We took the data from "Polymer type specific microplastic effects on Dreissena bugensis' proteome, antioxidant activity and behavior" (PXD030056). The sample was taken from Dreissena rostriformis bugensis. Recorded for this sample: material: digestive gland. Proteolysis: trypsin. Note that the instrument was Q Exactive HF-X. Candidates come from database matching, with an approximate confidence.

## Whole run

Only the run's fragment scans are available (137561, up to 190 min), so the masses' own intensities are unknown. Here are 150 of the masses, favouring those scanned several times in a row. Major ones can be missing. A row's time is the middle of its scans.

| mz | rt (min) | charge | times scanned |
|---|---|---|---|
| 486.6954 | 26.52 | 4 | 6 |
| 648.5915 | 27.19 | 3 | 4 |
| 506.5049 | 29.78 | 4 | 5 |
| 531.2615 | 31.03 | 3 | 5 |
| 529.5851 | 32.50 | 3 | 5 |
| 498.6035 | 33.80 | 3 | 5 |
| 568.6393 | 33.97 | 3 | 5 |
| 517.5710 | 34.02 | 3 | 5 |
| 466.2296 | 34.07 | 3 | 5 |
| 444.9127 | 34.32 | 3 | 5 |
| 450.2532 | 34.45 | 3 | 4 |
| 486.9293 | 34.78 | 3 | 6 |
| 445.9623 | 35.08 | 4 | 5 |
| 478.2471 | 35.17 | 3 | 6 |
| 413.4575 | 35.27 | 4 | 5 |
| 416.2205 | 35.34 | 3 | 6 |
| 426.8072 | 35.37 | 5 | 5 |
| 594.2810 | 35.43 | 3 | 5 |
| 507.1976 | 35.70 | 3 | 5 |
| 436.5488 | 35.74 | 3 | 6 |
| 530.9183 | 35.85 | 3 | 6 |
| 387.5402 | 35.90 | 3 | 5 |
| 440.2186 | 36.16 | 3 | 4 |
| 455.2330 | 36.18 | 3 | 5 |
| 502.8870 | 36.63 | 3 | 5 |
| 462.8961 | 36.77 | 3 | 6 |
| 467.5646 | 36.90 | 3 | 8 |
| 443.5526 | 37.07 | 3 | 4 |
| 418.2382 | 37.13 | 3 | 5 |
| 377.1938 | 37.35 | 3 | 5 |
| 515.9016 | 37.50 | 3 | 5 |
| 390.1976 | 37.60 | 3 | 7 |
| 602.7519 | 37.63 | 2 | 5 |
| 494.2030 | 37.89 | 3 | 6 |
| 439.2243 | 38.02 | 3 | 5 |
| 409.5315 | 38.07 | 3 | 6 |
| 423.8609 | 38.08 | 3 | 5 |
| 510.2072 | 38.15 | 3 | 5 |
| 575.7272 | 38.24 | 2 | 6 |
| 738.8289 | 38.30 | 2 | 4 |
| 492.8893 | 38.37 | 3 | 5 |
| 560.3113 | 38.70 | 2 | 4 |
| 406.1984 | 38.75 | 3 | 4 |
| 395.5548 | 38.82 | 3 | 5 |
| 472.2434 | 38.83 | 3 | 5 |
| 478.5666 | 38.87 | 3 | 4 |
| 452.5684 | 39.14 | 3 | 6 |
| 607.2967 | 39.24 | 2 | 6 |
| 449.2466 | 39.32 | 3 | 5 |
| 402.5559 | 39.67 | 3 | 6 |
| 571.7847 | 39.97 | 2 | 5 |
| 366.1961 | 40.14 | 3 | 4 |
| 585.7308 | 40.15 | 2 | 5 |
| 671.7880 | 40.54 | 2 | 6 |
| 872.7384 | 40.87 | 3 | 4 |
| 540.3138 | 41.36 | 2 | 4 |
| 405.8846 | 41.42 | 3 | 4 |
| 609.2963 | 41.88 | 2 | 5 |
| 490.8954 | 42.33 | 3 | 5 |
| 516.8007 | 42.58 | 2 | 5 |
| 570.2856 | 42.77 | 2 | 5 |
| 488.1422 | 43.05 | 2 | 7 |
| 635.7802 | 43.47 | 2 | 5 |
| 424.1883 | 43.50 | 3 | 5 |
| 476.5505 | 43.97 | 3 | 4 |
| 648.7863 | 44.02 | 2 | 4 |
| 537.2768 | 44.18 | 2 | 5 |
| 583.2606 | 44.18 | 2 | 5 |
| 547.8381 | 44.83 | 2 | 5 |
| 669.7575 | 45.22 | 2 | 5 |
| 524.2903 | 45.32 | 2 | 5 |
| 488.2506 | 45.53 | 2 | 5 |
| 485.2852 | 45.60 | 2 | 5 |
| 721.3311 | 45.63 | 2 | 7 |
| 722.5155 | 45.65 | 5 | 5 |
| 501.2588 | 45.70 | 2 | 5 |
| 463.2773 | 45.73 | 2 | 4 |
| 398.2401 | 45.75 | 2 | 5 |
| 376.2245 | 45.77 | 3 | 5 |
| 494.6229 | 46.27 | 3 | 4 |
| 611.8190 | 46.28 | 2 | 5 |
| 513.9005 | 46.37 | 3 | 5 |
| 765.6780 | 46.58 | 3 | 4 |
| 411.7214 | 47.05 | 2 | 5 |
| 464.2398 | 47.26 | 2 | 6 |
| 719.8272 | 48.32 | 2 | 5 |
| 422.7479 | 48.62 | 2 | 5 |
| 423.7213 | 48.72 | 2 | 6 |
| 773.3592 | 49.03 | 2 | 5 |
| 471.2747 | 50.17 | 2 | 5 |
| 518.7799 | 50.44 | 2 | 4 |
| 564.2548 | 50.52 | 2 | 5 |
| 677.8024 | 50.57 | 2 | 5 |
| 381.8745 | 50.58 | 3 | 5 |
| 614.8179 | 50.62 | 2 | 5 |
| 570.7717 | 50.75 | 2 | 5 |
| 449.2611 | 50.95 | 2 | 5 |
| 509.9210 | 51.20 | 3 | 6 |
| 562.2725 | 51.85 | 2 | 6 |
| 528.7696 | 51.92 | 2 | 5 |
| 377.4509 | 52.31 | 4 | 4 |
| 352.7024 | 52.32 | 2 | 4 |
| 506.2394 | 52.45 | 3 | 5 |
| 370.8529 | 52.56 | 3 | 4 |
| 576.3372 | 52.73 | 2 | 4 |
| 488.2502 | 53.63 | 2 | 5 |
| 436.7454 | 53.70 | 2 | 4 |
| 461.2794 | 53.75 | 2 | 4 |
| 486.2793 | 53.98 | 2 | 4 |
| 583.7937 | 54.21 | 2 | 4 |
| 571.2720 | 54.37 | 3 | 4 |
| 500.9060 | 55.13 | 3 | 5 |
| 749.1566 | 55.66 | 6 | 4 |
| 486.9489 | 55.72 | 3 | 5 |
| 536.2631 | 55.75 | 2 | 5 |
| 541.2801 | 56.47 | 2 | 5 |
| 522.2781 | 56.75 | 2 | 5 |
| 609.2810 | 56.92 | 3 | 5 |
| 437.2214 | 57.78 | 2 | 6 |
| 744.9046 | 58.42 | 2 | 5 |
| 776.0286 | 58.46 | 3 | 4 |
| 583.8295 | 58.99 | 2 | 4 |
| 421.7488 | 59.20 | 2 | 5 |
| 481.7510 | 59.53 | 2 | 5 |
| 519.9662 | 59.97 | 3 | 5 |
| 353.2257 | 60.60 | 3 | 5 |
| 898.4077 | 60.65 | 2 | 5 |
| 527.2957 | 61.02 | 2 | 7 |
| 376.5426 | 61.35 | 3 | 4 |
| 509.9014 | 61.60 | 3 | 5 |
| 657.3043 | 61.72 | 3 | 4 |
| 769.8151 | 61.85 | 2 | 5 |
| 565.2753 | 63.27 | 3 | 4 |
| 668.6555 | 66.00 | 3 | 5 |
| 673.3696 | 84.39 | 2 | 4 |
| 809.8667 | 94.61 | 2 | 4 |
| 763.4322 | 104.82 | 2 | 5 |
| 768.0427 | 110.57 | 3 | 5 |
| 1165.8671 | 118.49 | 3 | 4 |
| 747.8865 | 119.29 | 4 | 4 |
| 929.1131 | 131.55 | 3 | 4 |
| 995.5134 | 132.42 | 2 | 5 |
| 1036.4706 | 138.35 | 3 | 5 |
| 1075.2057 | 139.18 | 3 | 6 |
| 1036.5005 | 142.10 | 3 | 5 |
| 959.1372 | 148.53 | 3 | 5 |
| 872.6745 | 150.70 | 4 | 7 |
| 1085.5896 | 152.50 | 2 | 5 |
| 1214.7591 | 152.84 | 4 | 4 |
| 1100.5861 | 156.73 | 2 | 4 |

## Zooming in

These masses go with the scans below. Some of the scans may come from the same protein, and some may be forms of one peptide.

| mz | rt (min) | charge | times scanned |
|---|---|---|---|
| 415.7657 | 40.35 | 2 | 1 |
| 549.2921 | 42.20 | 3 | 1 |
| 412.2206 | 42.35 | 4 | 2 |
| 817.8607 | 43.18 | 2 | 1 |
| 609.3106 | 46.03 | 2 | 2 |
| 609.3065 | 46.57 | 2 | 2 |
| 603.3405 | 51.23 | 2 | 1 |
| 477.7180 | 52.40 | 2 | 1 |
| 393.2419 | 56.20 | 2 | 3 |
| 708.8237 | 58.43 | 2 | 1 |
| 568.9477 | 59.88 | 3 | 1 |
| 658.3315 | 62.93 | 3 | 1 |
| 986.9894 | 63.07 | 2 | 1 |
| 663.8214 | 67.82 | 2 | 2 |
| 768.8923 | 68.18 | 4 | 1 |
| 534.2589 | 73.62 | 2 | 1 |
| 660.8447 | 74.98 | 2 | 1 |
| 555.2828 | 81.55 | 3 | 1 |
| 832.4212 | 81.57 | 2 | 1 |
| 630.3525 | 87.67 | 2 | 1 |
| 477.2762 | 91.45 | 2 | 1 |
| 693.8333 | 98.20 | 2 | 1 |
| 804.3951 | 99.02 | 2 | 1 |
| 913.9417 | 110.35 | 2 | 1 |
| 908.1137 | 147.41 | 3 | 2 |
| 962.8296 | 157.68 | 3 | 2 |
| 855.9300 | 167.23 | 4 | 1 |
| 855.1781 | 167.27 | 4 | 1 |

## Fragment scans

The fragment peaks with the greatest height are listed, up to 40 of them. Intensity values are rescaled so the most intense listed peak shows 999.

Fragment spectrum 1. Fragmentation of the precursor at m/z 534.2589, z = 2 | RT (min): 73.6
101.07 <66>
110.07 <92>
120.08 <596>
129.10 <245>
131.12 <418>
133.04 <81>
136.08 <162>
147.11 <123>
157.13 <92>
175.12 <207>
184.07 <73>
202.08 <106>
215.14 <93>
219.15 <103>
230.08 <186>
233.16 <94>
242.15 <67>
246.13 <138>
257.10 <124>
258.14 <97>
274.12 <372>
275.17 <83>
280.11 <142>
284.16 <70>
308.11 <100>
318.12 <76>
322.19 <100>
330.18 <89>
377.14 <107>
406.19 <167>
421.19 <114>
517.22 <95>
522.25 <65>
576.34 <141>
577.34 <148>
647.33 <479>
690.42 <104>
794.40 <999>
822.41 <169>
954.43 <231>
First choice: LC(+57.02)FIQAC(+57.02)R
Assignment confidence: 0.85
Protein: Caspase family p20 domain-containing protein (DPMN_114976, A0A9D4KM01, Dreissena polymorpha)
Assigned peaks: immonium Q = 101.07, immonium F = 120.08, immonium C(cam) = 133.04, y_1 = 175.12, internal-IQ = 242.15, a_2 = 246.13, b_2 = 274.12, internal-C(+57.02)F-CO = 280.11, internal-C(+57.02)F = 308.11, y_2-NH3 = 318.12, y_3 = 406.19, b_3 = 421.19, y_4-NH3 = 517.22, y_5 = 647.33, y_6 = 794.40, y_7 = 954.43

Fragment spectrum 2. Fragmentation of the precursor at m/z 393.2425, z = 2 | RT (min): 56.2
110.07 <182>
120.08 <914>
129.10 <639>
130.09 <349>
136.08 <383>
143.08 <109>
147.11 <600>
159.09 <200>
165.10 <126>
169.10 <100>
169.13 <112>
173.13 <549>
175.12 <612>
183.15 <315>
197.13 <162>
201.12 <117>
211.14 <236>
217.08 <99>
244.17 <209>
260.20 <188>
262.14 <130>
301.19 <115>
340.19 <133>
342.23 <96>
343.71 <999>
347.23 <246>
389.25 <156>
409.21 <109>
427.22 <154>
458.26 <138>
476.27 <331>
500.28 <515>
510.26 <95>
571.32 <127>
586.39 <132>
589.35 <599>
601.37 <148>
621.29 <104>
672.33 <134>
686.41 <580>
First choice: VPLESLK
Assignment confidence: 0.98
Protein: COMM domain-containing protein 5 (DPMN_116730, A0A9D4KPC2, Dreissena polymorpha)
Assigned peaks: y_1-H2O = 129.10, y_1-NH3 = 130.09, y_1 = 147.11, a_2 = 169.13, b_2 = 197.13, y_2 = 260.20, internal-PLE = 340.19, y_6^2 = 343.71, y_3 = 347.23, internal-PLES = 427.22, y_4-H2O = 458.26, y_4 = 476.27, y_5 = 589.35, y_6 = 686.41

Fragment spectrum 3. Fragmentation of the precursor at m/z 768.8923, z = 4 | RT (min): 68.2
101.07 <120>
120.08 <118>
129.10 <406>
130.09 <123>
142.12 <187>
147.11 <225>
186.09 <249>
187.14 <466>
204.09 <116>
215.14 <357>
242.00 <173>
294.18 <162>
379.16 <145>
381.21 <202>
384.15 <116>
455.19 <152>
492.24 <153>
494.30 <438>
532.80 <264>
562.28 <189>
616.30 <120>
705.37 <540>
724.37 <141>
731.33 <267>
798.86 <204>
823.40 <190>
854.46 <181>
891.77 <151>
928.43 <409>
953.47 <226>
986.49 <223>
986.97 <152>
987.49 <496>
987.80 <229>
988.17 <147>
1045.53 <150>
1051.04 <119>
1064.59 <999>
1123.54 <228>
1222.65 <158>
First choice: ITDQSAQE(+14.02)IKGTHTTPVKHYVDDISFK
Assignment confidence: 0.20
Runners-up: ITD(+14.02)QSAQEIKGTHTTPVKHYVDDISFK [0.10]; ITDQSAQEIK(+14.02)GTHTTPVKHYVDDISFK [0.05]
The site of the modification is ambiguous.
Protein: Uncharacterized protein (DPMN_018846, A0A9D4S6R4, Dreissena polymorpha), if the peptide is right
Assigned peaks (top candidate): immonium Q = 101.07, immonium F = 120.08, y_1-H2O = 129.10, y_1-NH3 = 130.09, y_1 = 147.11, a_2 = 187.14, b_2 = 215.14, y_2 = 294.18, y_3 = 381.21, y_4 = 494.30, y_9^2 = 562.28, b_6 = 616.30, y_12^2 = 724.37, y_25^3 = 953.47, y_8 = 986.49, y_9 = 1123.54

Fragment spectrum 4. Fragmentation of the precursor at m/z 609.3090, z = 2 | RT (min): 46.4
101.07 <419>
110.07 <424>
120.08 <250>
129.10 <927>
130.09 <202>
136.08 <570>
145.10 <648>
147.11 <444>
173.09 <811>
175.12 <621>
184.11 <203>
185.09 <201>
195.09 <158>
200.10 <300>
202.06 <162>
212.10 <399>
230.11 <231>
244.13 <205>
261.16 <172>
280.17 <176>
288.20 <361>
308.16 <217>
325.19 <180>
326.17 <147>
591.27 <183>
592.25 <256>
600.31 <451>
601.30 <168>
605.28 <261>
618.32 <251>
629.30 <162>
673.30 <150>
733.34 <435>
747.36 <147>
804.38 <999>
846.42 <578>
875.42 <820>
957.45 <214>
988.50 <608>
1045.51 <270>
First choice: TAAQIQDDVEK
Assignment confidence: 0.90
Protein: Caspase family p20 domain-containing protein (DPMN_114976, A0A9D4KM01, Dreissena polymorpha)
Assigned peaks: immonium Q = 101.07, y_1-H2O = 129.10, y_1-NH3 = 130.09, a_2 = 145.10, y_1 = 147.11, b_2 = 173.09, b_3 = 244.13, y_5 = 605.28, y_6 = 733.34, y_7 = 846.42, y_8-NH3 = 957.45, y_9 = 1045.51

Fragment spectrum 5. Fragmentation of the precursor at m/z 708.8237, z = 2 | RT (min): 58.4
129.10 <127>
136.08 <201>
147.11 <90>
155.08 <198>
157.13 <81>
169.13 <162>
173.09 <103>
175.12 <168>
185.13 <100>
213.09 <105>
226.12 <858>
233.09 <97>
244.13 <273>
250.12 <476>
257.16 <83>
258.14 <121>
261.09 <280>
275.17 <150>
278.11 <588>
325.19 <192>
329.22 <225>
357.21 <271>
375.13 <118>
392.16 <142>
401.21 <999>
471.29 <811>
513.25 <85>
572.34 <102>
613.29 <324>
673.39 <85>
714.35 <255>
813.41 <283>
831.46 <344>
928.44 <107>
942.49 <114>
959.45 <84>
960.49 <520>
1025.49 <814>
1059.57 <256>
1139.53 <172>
First choice: NYNPDVTPDPER
Assignment confidence: 0.99
Protein: Signal recognition particle SRP72 subunit RNA-binding domain-containing protein (DPMN_163158, A0A9D4ISJ5, Dreissena polymorpha)
Assigned peaks: immonium Y = 136.08, y_1 = 175.12, internal-PD = 213.09, a_2 = 250.12, b_2-NH3 = 261.09, b_2 = 278.11, b_3-NH3 = 375.13, b_3 = 392.16, y_3 = 401.21, y_9^2 = 513.25, y_5 = 613.29, y_6 = 714.35, y_7 = 813.41, y_8 = 928.44, y_9 = 1025.49, y_10 = 1139.53

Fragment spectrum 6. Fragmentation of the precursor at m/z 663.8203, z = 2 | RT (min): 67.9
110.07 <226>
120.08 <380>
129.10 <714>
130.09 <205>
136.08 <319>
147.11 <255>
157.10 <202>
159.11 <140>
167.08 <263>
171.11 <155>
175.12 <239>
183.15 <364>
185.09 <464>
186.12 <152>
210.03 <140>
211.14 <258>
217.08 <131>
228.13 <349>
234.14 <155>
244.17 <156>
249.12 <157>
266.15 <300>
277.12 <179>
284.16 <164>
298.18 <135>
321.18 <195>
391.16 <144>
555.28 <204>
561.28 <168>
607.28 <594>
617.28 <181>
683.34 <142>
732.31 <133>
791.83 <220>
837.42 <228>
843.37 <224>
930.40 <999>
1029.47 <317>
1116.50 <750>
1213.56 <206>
First choice: LPSVSC(+57.02)QSFSSK
Assignment confidence: 0.99
Protein: Uncharacterized protein (DPMN_018846, A0A9D4S6R4, Dreissena polymorpha)
Assigned peaks: immonium F = 120.08, y_1-H2O = 129.10, y_1-NH3 = 130.09, y_1 = 147.11, internal-PS-CO = 157.10, internal-PS-H2O = 167.08, a_2 = 183.15, internal-PS = 185.09, b_2 = 211.14, y_2 = 234.14, internal-PSV-H2O = 266.15, internal-PSV = 284.16, b_3 = 298.18, y_3 = 321.18, y_5 = 555.28, y_11^2 = 607.28, y_6 = 683.34, y_7 = 843.37, y_8 = 930.40, y_9 = 1029.47, y_10 = 1116.50, y_11 = 1213.56

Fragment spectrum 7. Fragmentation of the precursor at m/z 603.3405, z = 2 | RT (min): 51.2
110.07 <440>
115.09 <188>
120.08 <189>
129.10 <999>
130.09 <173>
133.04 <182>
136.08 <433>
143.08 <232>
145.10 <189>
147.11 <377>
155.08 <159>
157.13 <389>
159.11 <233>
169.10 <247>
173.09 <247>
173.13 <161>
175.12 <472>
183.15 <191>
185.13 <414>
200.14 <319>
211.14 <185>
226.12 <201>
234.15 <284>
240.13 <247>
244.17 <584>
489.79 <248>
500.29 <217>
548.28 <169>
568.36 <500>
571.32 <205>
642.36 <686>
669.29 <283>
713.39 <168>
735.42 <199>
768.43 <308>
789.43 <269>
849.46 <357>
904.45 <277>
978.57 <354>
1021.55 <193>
First choice: LATANTSTIVSK
Assignment confidence: 0.90
Protein: dual-specificity kinase (DPMN_016315, A0A9D4S5D7, Dreissena polymorpha)
Assigned peaks: y_1-H2O = 129.10, y_1-NH3 = 130.09, y_1 = 147.11, a_2 = 157.13, b_2 = 185.13, y_2 = 234.15, y_7 = 735.42, y_8 = 849.46, y_10 = 1021.55

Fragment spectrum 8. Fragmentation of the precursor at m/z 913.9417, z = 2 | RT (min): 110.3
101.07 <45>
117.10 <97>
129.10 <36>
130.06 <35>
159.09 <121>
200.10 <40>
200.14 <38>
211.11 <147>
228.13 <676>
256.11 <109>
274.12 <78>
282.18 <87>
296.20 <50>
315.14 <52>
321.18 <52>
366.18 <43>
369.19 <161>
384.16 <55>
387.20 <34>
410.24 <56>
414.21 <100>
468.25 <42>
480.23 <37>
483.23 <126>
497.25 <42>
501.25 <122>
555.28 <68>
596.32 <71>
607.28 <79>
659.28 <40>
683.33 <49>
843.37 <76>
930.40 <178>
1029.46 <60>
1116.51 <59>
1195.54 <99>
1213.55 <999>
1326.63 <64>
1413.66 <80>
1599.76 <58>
Relative to scan 6, the neutral mass is about 500.24 Da heavier. Recurring here: that scan's y_5, y_6, y_7, y_8, y_9, y_10, y_11 and y_11^2.
First choice: VQWSLPSVSC(+57.02)QSFSSK
Assignment confidence: 0.99
Protein: Uncharacterized protein (DPMN_018846, A0A9D4S6R4, Dreissena polymorpha)
Assigned peaks: immonium Q = 101.07, y_1-H2O = 129.10, immonium W = 159.09, a_2 = 200.14, b_2-NH3 = 211.11, b_2 = 228.13, internal-WS-H2O = 256.11, internal-WS = 274.12, internal-QW = 315.14, y_3 = 321.18, internal-WSL-H2O = 369.19, internal-WSL = 387.20, b_3 = 414.21, y_4 = 468.25, b_4-H2O = 483.23, b_4 = 501.25, y_5 = 555.28, b_5-H2O = 596.32, y_11^2 = 607.28, internal-PSVSC(+57.02)Q = 659.28, y_6 = 683.33, y_7 = 843.37, y_8 = 930.40, y_9 = 1029.46, y_10 = 1116.51, y_11-H2O = 1195.54, y_11 = 1213.55, y_12 = 1326.63, y_13 = 1413.66, y_14 = 1599.76

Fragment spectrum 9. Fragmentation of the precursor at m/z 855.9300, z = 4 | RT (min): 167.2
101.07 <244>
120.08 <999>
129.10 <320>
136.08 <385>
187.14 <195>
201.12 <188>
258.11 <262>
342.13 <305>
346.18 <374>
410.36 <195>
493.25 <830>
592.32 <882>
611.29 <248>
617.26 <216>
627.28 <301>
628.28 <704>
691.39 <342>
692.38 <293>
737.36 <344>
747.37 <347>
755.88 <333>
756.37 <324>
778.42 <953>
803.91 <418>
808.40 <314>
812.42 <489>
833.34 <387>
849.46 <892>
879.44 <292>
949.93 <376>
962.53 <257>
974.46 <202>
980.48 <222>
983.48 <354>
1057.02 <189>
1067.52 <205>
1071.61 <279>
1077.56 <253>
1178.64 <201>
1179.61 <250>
First choice: QELFKEDLHELQIPEDFQTDLASVVFGNR picked at isotope +3
Assignment confidence: 0.85
Protein: COMM domain-containing protein 5 (DPMN_116730, A0A9D4KPC2, Dreissena polymorpha)
Assigned peaks: a_1 = 101.07, immonium F = 120.08, b_2 = 258.11, internal-PED = 342.13, y_3 = 346.18, y_4 = 493.25, y_5 = 592.32, internal-PEDFQ = 617.26, y_6 = 691.39, b_18^3 = 747.37, b_12^2 = 755.88, y_7 = 778.42, b_13-NH3^2 = 803.91, b_13^2 = 812.42, y_8 = 849.46, y_9 = 962.53, b_16-NH3^2 = 974.46, y_10 = 1077.56

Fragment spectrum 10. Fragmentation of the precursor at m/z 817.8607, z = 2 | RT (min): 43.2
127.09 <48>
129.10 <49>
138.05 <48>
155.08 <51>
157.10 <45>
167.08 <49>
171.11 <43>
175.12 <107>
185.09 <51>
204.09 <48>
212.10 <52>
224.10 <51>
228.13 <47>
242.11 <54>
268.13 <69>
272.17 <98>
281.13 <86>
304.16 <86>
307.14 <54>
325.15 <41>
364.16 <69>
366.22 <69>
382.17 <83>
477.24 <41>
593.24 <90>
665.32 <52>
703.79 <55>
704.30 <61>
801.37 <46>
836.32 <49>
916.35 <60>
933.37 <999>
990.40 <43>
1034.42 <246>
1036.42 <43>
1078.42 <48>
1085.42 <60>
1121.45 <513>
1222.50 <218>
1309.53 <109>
First choice: LWEKEDNC(+71.04)AGGGER
Assignment confidence: 0.35
Protein: Uncharacterized protein (DPMN_018846, A0A9D4S6R4, Dreissena polymorpha), if the peptide is right
Assigned peaks: y_1 = 175.12, a_2 = 272.17, y_2 = 304.16, b_6 = 801.37, y_10 = 1078.42

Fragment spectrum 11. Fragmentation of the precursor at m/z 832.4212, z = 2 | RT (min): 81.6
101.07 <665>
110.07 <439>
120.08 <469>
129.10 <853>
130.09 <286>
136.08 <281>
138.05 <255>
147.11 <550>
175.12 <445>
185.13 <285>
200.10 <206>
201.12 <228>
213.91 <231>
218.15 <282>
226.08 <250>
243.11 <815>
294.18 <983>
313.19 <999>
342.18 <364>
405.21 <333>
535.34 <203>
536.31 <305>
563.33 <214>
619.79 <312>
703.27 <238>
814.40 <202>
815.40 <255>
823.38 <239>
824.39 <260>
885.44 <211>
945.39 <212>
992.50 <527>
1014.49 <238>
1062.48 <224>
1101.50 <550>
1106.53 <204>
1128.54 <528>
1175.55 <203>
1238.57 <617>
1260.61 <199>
First choice: LAQIHSEAYDIEFK
Assignment confidence: 0.99
Protein: Troponin I (DPMN_014551, A0A9D4N9W9, Dreissena polymorpha)
Assigned peaks: immonium Q = 101.07, immonium H = 110.07, immonium F = 120.08, y_1-H2O = 129.10, y_1-NH3 = 130.09, immonium Y = 136.08, y_1 = 147.11, b_2 = 185.13, internal-AQ = 200.10, y_2 = 294.18, b_3 = 313.19, y_3-H2O = 405.21, y_4 = 536.31, b_5 = 563.33, y_10^2 = 619.79, y_6 = 814.40, y_7 = 885.44, y_8 = 1014.49, y_9 = 1101.50, b_10 = 1128.54, y_10 = 1238.57

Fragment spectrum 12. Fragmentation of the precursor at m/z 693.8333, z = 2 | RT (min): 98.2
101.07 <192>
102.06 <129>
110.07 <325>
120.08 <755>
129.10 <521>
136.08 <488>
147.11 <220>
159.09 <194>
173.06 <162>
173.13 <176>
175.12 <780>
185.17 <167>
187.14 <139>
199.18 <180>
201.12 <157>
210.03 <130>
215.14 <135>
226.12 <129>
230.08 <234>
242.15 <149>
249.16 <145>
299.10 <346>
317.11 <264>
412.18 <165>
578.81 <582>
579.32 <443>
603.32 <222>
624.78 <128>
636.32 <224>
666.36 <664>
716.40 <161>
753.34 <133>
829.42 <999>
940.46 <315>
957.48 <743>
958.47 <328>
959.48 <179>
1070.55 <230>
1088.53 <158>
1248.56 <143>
First choice: DGGSLQYSGSLFR
Assignment confidence: 0.99
Protein: Uncharacterized protein (DPMN_094678, A0A9D4R258, Dreissena polymorpha)
Assigned peaks: immonium Q = 101.07, immonium F = 120.08, immonium Y = 136.08, b_2 = 173.06, internal-SL-CO = 173.13, y_1 = 175.12, internal-SL = 201.12, b_3 = 230.08, internal-LQ = 242.15, b_4-H2O = 299.10, b_4 = 317.11, b_5-H2O = 412.18, y_5 = 579.32, y_12^2 = 636.32, y_6 = 666.36, y_7 = 829.42, y_8-NH3 = 940.46, y_8 = 957.48, y_9 = 1070.55

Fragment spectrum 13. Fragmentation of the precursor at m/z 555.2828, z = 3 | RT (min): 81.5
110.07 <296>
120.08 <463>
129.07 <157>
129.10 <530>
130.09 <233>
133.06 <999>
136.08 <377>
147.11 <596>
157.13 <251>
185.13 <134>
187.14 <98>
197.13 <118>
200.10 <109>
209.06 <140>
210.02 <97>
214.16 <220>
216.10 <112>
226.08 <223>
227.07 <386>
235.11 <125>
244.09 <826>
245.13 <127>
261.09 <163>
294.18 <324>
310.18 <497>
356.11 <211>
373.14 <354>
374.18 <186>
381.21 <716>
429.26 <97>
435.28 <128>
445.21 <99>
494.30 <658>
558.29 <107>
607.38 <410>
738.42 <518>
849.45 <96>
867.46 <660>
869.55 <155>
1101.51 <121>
The same neutral mass as scan 11, in a different charge state and at about the same time. Recurring here: scan 11's b_2, y_1, y_2 and y_9.
First choice: LAQIHSEAYDIEFK
Assignment confidence: 0.90
Protein: Troponin I (DPMN_014551, A0A9D4N9W9, Dreissena polymorpha)
Assigned peaks: immonium H = 110.07, immonium F = 120.08, y_1-H2O = 129.10, y_1-NH3 = 130.09, immonium Y = 136.08, y_1 = 147.11, a_2 = 157.13, b_2 = 185.13, y_2 = 294.18, y_9 = 1101.51

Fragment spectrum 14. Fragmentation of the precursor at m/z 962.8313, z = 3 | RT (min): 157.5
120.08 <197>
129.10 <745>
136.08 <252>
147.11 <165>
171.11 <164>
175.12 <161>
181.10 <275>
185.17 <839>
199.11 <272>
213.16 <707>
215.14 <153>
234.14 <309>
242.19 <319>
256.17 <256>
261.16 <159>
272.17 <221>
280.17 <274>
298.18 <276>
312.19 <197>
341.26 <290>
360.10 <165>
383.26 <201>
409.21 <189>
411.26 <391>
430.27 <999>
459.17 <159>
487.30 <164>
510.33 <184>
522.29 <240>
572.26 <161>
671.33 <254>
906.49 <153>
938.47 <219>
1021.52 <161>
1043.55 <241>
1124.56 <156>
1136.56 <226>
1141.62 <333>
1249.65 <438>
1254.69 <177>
First choice: VLEPTVLMEMTLSDGNIHTFEVPVSK
Assignment confidence: 0.90
Protein: COMM domain-containing protein 5 (DPMN_116730, A0A9D4KPC2, Dreissena polymorpha)
Assigned peaks: immonium F = 120.08, y_1-H2O = 129.10, y_1 = 147.11, a_2 = 185.17, b_2 = 213.16, y_2 = 234.14, y_5-H2O^2 = 256.17, internal-PTV-H2O = 280.17, internal-PTV = 298.18, internal-PTVL = 411.26, y_4 = 430.27, y_8 = 906.49, y_9 = 1043.55, y_20^2 = 1124.56

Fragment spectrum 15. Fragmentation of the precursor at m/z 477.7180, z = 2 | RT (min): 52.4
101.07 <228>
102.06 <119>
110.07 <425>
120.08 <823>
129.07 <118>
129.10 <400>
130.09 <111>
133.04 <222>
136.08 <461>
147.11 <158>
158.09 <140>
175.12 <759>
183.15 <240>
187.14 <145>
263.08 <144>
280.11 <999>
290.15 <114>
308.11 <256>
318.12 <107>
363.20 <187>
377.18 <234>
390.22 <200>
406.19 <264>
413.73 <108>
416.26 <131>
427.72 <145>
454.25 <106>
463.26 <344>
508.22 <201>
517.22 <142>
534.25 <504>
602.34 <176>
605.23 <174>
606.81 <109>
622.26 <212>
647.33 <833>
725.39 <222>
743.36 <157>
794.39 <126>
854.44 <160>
Relative to scan 1, this peptide measures about 113.08 Da lighter. Shared peaks include scan 1's y_1, y_3, y_5 and y_6. Shifted by that mass: that scan's b_3 to 308.11 (b_2 here).
First choice: C(+57.02)FIQAC(+57.02)R
Assignment confidence: 0.98
Protein: Caspase family p20 domain-containing protein (DPMN_114976, A0A9D4KM01, Dreissena polymorpha)
Assigned peaks: immonium Q = 101.07, immonium F = 120.08, a_1 = 133.04, y_1-NH3 = 158.09, y_1 = 175.12, a_2 = 280.11, b_2 = 308.11, y_2-NH3 = 318.12, y_3 = 406.19, y_4-NH3 = 517.22, y_4 = 534.25, y_5 = 647.33, y_6 = 794.39

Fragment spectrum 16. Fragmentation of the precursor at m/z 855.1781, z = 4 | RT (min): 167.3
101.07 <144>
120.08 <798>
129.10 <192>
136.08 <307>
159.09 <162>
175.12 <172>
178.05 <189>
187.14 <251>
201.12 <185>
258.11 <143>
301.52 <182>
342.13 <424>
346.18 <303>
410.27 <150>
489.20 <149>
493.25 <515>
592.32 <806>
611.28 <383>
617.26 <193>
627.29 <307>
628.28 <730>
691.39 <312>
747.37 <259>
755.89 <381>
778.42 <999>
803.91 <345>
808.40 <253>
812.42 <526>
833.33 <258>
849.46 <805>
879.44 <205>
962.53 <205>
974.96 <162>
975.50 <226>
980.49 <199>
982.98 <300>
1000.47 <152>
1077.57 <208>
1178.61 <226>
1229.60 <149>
First choice: QELFKEDLHELQIPEDFQTDLASVVFGNR
Assignment confidence: 0.99
Protein: COMM domain-containing protein 5 (DPMN_116730, A0A9D4KPC2, Dreissena polymorpha)
Assigned peaks: a_1 = 101.07, immonium F = 120.08, y_1 = 175.12, b_2 = 258.11, internal-PED = 342.13, y_3 = 346.18, internal-PEDF = 489.20, y_4 = 493.25, y_5 = 592.32, internal-PEDFQ = 617.26, y_6 = 691.39, b_18^3 = 747.37, b_12^2 = 755.89, y_7 = 778.42, b_13-NH3^2 = 803.91, b_13^2 = 812.42, y_8 = 849.46, y_9 = 962.53, b_16^2 = 982.98, y_10 = 1077.57, y_11 = 1178.61

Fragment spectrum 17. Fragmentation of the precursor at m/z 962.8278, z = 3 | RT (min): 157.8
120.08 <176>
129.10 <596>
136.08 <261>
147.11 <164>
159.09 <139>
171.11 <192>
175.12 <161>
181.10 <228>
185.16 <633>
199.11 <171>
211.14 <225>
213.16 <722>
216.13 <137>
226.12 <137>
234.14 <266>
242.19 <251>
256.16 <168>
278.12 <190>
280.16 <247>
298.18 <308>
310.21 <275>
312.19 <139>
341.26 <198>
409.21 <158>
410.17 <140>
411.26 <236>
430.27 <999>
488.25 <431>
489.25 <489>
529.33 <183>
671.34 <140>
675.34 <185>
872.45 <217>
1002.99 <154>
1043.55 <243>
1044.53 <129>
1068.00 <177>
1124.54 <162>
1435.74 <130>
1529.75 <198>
The same precursor as scan 14 and at about the same time. Shared peaks include scan 14's b_2, y_1, y_2, y_4, y_9 and y_20^2.
First choice: VLEPTVLMEMTLSDGNIHTFEVPVSK
Assignment confidence: 0.90
Protein: COMM domain-containing protein 5 (DPMN_116730, A0A9D4KPC2, Dreissena polymorpha)
Assigned peaks: immonium F = 120.08, y_1-H2O = 129.10, y_1 = 147.11, internal-PT-CO = 171.11, internal-PT-H2O = 181.10, a_2 = 185.16, internal-PT = 199.11, b_2 = 213.16, y_2-H2O = 216.13, y_2 = 234.14, y_5-H2O^2 = 256.16, internal-PTV-H2O = 280.16, internal-PTV = 298.18, internal-PTVL = 411.26, y_4 = 430.27, y_5 = 529.33, internal-PTVLME = 671.34, y_16^2 = 872.45, y_9 = 1043.55, y_19^2 = 1068.00, y_20^2 = 1124.54, y_14 = 1529.75

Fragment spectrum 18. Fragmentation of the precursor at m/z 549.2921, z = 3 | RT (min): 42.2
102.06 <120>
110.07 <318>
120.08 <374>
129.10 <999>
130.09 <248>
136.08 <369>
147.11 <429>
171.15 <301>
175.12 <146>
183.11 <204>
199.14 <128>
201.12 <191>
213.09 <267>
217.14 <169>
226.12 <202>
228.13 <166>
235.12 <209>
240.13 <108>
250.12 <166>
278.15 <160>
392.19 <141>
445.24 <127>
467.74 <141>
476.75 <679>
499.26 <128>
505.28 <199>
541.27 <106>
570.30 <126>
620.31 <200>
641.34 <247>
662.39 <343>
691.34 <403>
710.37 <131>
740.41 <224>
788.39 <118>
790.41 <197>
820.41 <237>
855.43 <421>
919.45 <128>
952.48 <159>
First choice: LNKQDKEVADLNMK
Assignment confidence: 0.99
Protein: Troponin I (DPMN_014551, A0A9D4N9W9, Dreissena polymorpha)
Assigned peaks: immonium E = 102.06, y_1-H2O = 129.10, y_1-NH3 = 130.09, y_1 = 147.11, b_2 = 228.13, y_2 = 278.15, y_3 = 392.19, y_4 = 505.28, y_5 = 620.31, y_6 = 691.34, y_7 = 790.41, y_8 = 919.45

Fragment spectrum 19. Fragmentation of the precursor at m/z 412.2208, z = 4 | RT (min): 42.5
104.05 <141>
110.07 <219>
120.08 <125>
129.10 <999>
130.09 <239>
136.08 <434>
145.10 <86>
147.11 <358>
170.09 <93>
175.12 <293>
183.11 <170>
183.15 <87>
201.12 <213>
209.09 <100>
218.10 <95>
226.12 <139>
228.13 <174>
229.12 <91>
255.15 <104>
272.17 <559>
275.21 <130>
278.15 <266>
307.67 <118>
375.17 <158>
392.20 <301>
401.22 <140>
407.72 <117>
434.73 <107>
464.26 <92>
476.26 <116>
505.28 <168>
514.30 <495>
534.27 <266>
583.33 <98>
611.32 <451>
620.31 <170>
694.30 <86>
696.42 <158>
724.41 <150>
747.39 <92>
The same neutral mass as scan 18, at another charge and at about the same time. Recurring here: that scan's b_2, y_1, y_2, y_3, y_4 and y_5.
First choice: LNKQDKEVADLNMK
Assignment confidence: 0.90
Protein: Troponin I (DPMN_014551, A0A9D4N9W9, Dreissena polymorpha)
Assigned peaks: immonium M = 104.05, y_1-H2O = 129.10, y_1-NH3 = 130.09, y_1 = 147.11, b_2 = 228.13, y_2 = 278.15, y_3-NH3 = 375.17, y_3 = 392.20, y_4 = 505.28, y_5 = 620.31

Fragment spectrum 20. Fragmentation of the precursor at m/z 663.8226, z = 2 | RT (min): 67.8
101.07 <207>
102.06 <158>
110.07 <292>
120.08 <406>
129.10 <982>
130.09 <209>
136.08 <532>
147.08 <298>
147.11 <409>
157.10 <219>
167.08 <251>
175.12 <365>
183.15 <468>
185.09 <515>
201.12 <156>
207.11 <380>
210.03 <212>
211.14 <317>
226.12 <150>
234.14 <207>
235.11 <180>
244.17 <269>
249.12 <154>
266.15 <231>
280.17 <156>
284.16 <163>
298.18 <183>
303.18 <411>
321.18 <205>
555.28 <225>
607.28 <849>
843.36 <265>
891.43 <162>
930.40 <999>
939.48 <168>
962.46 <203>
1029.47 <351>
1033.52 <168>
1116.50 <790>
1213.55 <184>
The same precursor as scan 6 and at about the same time. Shared peaks include scan 6's y_3, y_5, y_7, y_8, y_9, y_10, y_11 and y_11^2.
First choice: LPSVSC(+57.02)QSFSSK
Assignment confidence: 0.99
Protein: Uncharacterized protein (DPMN_018846, A0A9D4S6R4, Dreissena polymorpha)
Assigned peaks: immonium Q = 101.07, immonium F = 120.08, y_1-H2O = 129.10, y_1-NH3 = 130.09, y_1 = 147.11, internal-PS-CO = 157.10, internal-PS-H2O = 167.08, a_2 = 183.15, internal-PS = 185.09, internal-SF-CO = 207.11, b_2 = 211.14, y_2 = 234.14, internal-SF = 235.11, internal-PSV-H2O = 266.15, b_3-H2O = 280.17, internal-PSV = 284.16, b_3 = 298.18, y_3 = 321.18, y_5 = 555.28, y_11^2 = 607.28, y_7 = 843.36, y_8 = 930.40, y_9 = 1029.47, y_10 = 1116.50, y_11 = 1213.55

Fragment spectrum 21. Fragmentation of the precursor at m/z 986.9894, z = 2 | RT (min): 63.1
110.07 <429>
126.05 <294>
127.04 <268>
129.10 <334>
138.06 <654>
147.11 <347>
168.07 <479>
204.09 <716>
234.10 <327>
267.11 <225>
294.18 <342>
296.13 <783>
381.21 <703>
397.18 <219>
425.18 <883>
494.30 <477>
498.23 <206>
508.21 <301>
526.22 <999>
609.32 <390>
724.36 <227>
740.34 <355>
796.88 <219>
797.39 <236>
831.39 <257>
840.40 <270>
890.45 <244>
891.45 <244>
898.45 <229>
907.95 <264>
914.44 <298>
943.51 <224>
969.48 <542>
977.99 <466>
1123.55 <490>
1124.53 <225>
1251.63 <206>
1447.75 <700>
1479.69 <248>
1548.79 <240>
First choice: GTHT(+27.99)TPVKHYVDDISFK
Assignment confidence: 0.85
Protein: Uncharacterized protein (DPMN_018846, A0A9D4S6R4, Dreissena polymorpha)
Assigned peaks: immonium H = 110.07, y_1-H2O = 129.10, y_1 = 147.11, internal-HT(+27.99) = 267.11, y_2 = 294.18, b_3 = 296.13, y_3 = 381.21, a_4 = 397.18, b_4 = 425.18, y_4 = 494.30, a_5 = 498.23, b_5-H2O = 508.21, b_5 = 526.22, y_5 = 609.32, y_6 = 724.36, b_13^2 = 740.34, b_14^2 = 796.88, b_14^2 iso1 = 797.39, b_15-H2O^2 = 831.39, b_15^2 = 840.40, y_15^2 = 907.95, b_9-H2O = 969.48, prec-H2O^2 = 977.99, y_9 = 1123.55, y_10 = 1251.63, y_12 = 1447.75, b_13 = 1479.69, y_13 = 1548.79

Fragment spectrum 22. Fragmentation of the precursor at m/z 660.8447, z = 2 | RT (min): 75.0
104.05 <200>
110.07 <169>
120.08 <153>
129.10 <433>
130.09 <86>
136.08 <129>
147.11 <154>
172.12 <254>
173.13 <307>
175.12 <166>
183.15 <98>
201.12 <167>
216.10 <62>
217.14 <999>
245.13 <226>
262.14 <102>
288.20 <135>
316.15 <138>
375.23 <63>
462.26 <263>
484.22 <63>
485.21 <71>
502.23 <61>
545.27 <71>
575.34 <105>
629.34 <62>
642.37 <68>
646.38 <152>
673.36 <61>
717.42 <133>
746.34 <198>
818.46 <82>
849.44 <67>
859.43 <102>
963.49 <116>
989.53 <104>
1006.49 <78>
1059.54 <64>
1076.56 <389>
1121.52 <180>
First choice: TEMDRLISLDK
Assignment confidence: 0.98
Protein: Aquaporin (DPMN_027540, A0A9D4LUJ6, Dreissena polymorpha)
Assigned peaks: immonium M = 104.05, y_1-H2O = 129.10, y_1-NH3 = 130.09, y_1 = 147.11, y_2 = 262.14, internal-SLD = 316.15, y_3 = 375.23, y_4 = 462.26, y_5 = 575.34, b_6 = 746.34, b_7 = 859.43, b_9 = 1059.54

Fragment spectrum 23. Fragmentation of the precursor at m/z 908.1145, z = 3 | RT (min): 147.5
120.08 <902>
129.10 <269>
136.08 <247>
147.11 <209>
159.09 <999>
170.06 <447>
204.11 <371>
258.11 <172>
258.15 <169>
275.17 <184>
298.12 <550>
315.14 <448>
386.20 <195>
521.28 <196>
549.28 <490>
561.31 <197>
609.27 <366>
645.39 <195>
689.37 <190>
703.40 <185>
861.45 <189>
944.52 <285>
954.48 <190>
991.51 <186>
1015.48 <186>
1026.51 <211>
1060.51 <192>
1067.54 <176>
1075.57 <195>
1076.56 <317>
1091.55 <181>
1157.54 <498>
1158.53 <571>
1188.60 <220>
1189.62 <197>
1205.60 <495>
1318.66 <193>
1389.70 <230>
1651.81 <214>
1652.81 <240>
First choice: no confident match

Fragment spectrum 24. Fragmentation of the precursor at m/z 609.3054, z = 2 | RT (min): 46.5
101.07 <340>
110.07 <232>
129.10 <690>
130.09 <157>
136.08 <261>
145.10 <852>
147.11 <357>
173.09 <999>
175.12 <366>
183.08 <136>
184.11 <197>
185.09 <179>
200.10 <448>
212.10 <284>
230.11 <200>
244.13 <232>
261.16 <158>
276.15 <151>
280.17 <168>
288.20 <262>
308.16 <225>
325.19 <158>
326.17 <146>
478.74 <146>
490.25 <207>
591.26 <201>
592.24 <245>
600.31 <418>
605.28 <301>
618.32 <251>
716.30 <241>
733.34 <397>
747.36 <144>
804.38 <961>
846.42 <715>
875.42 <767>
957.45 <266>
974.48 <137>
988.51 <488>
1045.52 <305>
Same precursor as scan 4 and at about the same time. The peaks in common include scan 4's b_2, b_3, y_1, y_5, y_6, y_7 and y_9.
First choice: TAAQIQDDVEK
Assignment confidence: 0.99
Protein: Caspase family p20 domain-containing protein (DPMN_114976, A0A9D4KM01, Dreissena polymorpha)
Assigned peaks: immonium Q = 101.07, y_1-H2O = 129.10, y_1-NH3 = 130.09, a_2 = 145.10, y_1 = 147.11, b_2 = 173.09, internal-AQ = 200.10, b_3 = 244.13, y_2 = 276.15, y_8-H2O^2 = 478.74, y_4 = 490.25, y_5 = 605.28, y_6-NH3 = 716.30, y_6 = 733.34, y_7 = 846.42, y_8-NH3 = 957.45, y_8 = 974.48, y_9 = 1045.52

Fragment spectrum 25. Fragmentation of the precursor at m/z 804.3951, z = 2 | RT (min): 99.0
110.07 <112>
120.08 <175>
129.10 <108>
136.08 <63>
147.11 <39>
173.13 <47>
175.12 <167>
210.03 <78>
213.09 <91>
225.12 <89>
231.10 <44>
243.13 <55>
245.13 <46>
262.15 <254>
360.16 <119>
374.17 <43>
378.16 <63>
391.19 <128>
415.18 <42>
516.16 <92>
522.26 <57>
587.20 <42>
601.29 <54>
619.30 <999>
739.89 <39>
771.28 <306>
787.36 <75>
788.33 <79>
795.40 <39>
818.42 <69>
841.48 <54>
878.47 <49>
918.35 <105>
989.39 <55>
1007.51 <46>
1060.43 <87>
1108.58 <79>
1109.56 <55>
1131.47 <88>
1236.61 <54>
First choice: (+42.01)-SLEQTEDLKAFER
Assignment confidence: 0.99
Protein: Transmembrane protein 188 (DPMN_175727, A0A9D4E9Y2, Dreissena polymorpha)
Assigned peaks: immonium F = 120.08, y_1 = 175.12, b_2-H2O = 225.12, b_2 = 243.13, y_4 = 522.26, b_5 = 601.29, y_12^2 = 739.89, prec-H2O^2 = 795.40, y_7 = 878.47, y_8 = 1007.51, y_9 = 1108.58, y_10 = 1236.61

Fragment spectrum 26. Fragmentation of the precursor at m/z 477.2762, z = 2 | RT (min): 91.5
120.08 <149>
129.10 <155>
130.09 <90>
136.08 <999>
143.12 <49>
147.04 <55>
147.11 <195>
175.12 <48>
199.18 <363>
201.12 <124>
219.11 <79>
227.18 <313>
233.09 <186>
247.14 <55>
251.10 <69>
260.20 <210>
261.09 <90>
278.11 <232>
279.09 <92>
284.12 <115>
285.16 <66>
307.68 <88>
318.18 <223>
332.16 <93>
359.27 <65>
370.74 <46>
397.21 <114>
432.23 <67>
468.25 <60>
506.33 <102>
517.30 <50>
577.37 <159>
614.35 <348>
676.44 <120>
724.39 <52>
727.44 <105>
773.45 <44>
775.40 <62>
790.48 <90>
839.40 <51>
First choice: YNVAFVLK
Assignment confidence: 0.99
Protein: COMM domain-containing protein 5 (DPMN_116730, A0A9D4KPC2, Dreissena polymorpha)
Assigned peaks: immonium F = 120.08, y_1-H2O = 129.10, y_1-NH3 = 130.09, immonium Y = 136.08, y_1 = 147.11, internal-AF = 219.11, internal-FV = 247.14, y_2 = 260.20, b_2-NH3 = 261.09, b_2 = 278.11, internal-NVA = 285.16, internal-VAF = 318.18, y_3 = 359.27, internal-NVAF = 432.23, y_4 = 506.33, y_5 = 577.37, y_6 = 676.44, y_7-NH3 = 773.45, y_7 = 790.48

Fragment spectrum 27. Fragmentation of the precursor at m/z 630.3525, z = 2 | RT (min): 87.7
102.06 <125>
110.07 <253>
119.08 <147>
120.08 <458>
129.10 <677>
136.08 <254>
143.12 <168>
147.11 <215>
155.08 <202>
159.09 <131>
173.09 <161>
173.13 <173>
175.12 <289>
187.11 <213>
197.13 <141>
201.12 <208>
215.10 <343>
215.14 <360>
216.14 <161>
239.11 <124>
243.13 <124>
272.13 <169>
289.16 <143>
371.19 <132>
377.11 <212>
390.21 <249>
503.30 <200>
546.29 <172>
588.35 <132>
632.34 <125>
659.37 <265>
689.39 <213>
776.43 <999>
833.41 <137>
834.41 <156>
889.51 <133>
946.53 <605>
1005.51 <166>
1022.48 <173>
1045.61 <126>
First choice: VDVGISTSVLNR
Assignment confidence: 0.99
Protein: COMM domain-containing protein 5 (DPMN_116730, A0A9D4KPC2, Dreissena polymorpha)
Assigned peaks: y_1 = 175.12, a_2 = 187.11, b_2 = 215.10, internal-DVG = 272.13, y_2 = 289.16, b_4 = 371.19, y_5 = 588.35, y_6 = 689.39, y_7 = 776.43, y_8 = 889.51, y_9 = 946.53, y_10 = 1045.61

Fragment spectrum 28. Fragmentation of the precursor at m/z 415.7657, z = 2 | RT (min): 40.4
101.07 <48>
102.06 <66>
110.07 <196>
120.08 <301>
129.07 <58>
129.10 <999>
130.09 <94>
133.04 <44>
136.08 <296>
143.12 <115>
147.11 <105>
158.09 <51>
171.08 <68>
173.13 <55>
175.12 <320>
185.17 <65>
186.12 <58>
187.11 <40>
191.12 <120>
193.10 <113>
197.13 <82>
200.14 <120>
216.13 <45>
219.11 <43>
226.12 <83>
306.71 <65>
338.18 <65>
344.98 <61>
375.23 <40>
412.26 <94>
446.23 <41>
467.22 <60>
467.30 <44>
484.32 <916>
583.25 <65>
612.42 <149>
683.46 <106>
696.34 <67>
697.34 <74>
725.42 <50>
First choice: FAKPVLR
Assignment confidence: 0.95
Protein: Troponin I (DPMN_014551, A0A9D4N9W9, Dreissena polymorpha)
Assigned peaks: immonium F = 120.08, y_1-NH3 = 158.09, y_1 = 175.12, a_2 = 191.12, b_2 = 219.11, y_5^2 = 306.71, y_4-NH3 = 467.30, y_4 = 484.32, y_5 = 612.42, y_6 = 683.46

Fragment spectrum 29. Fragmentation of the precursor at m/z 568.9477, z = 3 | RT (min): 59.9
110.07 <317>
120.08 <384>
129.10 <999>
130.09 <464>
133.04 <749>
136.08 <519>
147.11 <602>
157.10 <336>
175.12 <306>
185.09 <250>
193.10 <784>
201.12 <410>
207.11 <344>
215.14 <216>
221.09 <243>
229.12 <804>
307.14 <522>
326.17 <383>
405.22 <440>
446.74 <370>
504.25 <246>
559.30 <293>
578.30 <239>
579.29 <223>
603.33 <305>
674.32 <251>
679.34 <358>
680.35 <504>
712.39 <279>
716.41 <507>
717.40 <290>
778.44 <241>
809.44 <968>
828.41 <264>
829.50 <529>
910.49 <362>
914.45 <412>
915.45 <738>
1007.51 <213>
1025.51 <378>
First choice: unidentified

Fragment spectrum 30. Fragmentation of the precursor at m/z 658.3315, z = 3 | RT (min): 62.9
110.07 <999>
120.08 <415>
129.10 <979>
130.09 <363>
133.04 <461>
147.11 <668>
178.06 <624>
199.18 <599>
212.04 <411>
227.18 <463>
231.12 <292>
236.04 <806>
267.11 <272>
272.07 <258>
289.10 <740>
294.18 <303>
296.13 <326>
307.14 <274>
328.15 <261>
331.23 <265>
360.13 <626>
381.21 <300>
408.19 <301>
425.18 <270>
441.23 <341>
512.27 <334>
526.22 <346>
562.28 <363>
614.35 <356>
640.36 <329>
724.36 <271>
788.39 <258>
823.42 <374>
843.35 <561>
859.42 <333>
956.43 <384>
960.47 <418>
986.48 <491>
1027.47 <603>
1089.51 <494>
The same neutral mass as scan 21, at another charge and at about the same time. The peaks in common include scan 21's b_3, b_4, b_5, y_1, y_2, y_3 and y_6.
First choice: GTHT(+27.99)TPVKHYVDDISFK
Assignment confidence: 0.75
Runners-up: GT(+27.99)HTTPVKHYVDDISFK [0.05]
The site of the modification is ambiguous.
Protein: Uncharacterized protein (DPMN_018846, A0A9D4S6R4, Dreissena polymorpha)
Assigned peaks (top candidate): immonium H = 110.07, immonium F = 120.08, y_1-H2O = 129.10, y_1-NH3 = 130.09, y_1 = 147.11, y_2 = 294.18, b_3 = 296.13, internal-T(+27.99)TP = 328.15, y_3 = 381.21, b_4 = 425.18, b_5 = 526.22, y_9^2 = 562.28, y_6 = 724.36, b_14-NH3^2 = 788.39, y_7 = 823.42, y_8 = 986.48

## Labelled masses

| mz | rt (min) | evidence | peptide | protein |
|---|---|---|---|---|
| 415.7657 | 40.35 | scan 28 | FAKPVLR | Troponin I (A0A9D4N9W9) |
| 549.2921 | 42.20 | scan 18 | LNKQDKEVADLNMK | Troponin I (A0A9D4N9W9) |
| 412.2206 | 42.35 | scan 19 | LNKQDKEVADLNMK | Troponin I (A0A9D4N9W9) |
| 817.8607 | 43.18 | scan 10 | LWEKEDNC(+71.04)AGGGER (only a guess) | Uncharacterized protein (A0A9D4S6R4), if the peptide is right |
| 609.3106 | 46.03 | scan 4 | TAAQIQDDVEK | Caspase family p20 domain-containing protein (A0A9D4KM01) |
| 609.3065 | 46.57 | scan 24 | TAAQIQDDVEK | Caspase family p20 domain-containing protein (A0A9D4KM01) |
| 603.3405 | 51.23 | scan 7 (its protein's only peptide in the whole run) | LATANTSTIVSK | dual-specificity kinase (A0A9D4S5D7) (rests on one peptide) |
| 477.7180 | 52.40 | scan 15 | C(+57.02)FIQAC(+57.02)R | Caspase family p20 domain-containing protein (A0A9D4KM01) |
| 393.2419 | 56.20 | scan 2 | VPLESLK | COMM domain-containing protein 5 (A0A9D4KPC2) |
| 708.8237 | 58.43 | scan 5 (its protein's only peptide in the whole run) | NYNPDVTPDPER | Signal recognition particle SRP72 subunit RNA-binding domain-containing protein (A0A9D4ISJ5) (rests on one peptide) |
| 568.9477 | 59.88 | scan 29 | unassigned | - |
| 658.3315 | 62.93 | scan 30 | GTHT(+27.99)TPVKHYVDDISFK (site uncertain) | Uncharacterized protein (A0A9D4S6R4) |
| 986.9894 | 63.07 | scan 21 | GTHT(+27.99)TPVKHYVDDISFK | Uncharacterized protein (A0A9D4S6R4) |
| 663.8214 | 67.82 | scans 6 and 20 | LPSVSC(+57.02)QSFSSK | Uncharacterized protein (A0A9D4S6R4) |
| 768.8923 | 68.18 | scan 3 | ITDQSAQE(+14.02)IKGTHTTPVKHYVDDISFK (only a guess) | Uncharacterized protein (A0A9D4S6R4), if the peptide is right |
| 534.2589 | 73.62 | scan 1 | LC(+57.02)FIQAC(+57.02)R | Caspase family p20 domain-containing protein (A0A9D4KM01) |
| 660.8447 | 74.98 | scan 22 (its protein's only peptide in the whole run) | TEMDRLISLDK | Aquaporin (A0A9D4LUJ6) (rests on one peptide) |
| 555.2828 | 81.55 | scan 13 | LAQIHSEAYDIEFK | Troponin I (A0A9D4N9W9) |
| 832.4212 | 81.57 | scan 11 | LAQIHSEAYDIEFK | Troponin I (A0A9D4N9W9) |
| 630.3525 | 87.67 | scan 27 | VDVGISTSVLNR | COMM domain-containing protein 5 (A0A9D4KPC2) |
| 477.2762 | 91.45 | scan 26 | YNVAFVLK | COMM domain-containing protein 5 (A0A9D4KPC2) |
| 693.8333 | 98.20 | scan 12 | DGGSLQYSGSLFR | Uncharacterized protein (A0A9D4R258) |
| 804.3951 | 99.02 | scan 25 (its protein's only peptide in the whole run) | (+42.01)-SLEQTEDLKAFER | Transmembrane protein 188 (A0A9D4E9Y2) (rests on one peptide) |
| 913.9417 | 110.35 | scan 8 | VQWSLPSVSC(+57.02)QSFSSK | Uncharacterized protein (A0A9D4S6R4) |
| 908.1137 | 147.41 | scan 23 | unassigned | - |
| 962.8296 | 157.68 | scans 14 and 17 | VLEPTVLMEMTLSDGNIHTFEVPVSK | COMM domain-containing protein 5 (A0A9D4KPC2) |
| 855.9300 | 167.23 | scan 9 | QELFKEDLHELQIPEDFQTDLASVVFGNR picked at isotope +3 | COMM domain-containing protein 5 (A0A9D4KPC2) |
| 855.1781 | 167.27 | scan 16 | QELFKEDLHELQIPEDFQTDLASVVFGNR | COMM domain-containing protein 5 (A0A9D4KPC2) |

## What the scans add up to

- Scans 1, 4, 15 and 24: 3 peptides of Caspase family p20 domain-containing protein (DPMN_114976, A0A9D4KM01, Dreissena polymorpha). These scans cover residues 49-59 and 124-131 of its 373 residues.
- Scans 2, 9, 14, 16, 17, 26 and 27: 5 peptides of COMM domain-containing protein 5 (DPMN_116730, A0A9D4KPC2, Dreissena polymorpha). These scans cover residues 97-132, 157-194 and 200-207 of its 222 residues.
- Scans 6, 8, 20, 21 and 30: 3 peptides of Uncharacterized protein (DPMN_018846, A0A9D4S6R4, Dreissena polymorpha). These scans cover residues 29-44 and 79-95 of its 162 residues. Scans 3 and 10 may belong here too.
- Scans 11, 13, 18, 19 and 28: 3 peptides of Troponin I (DPMN_014551, A0A9D4N9W9, Dreissena polymorpha). These scans cover residues 842-869 and 877-883 of its 919 residues.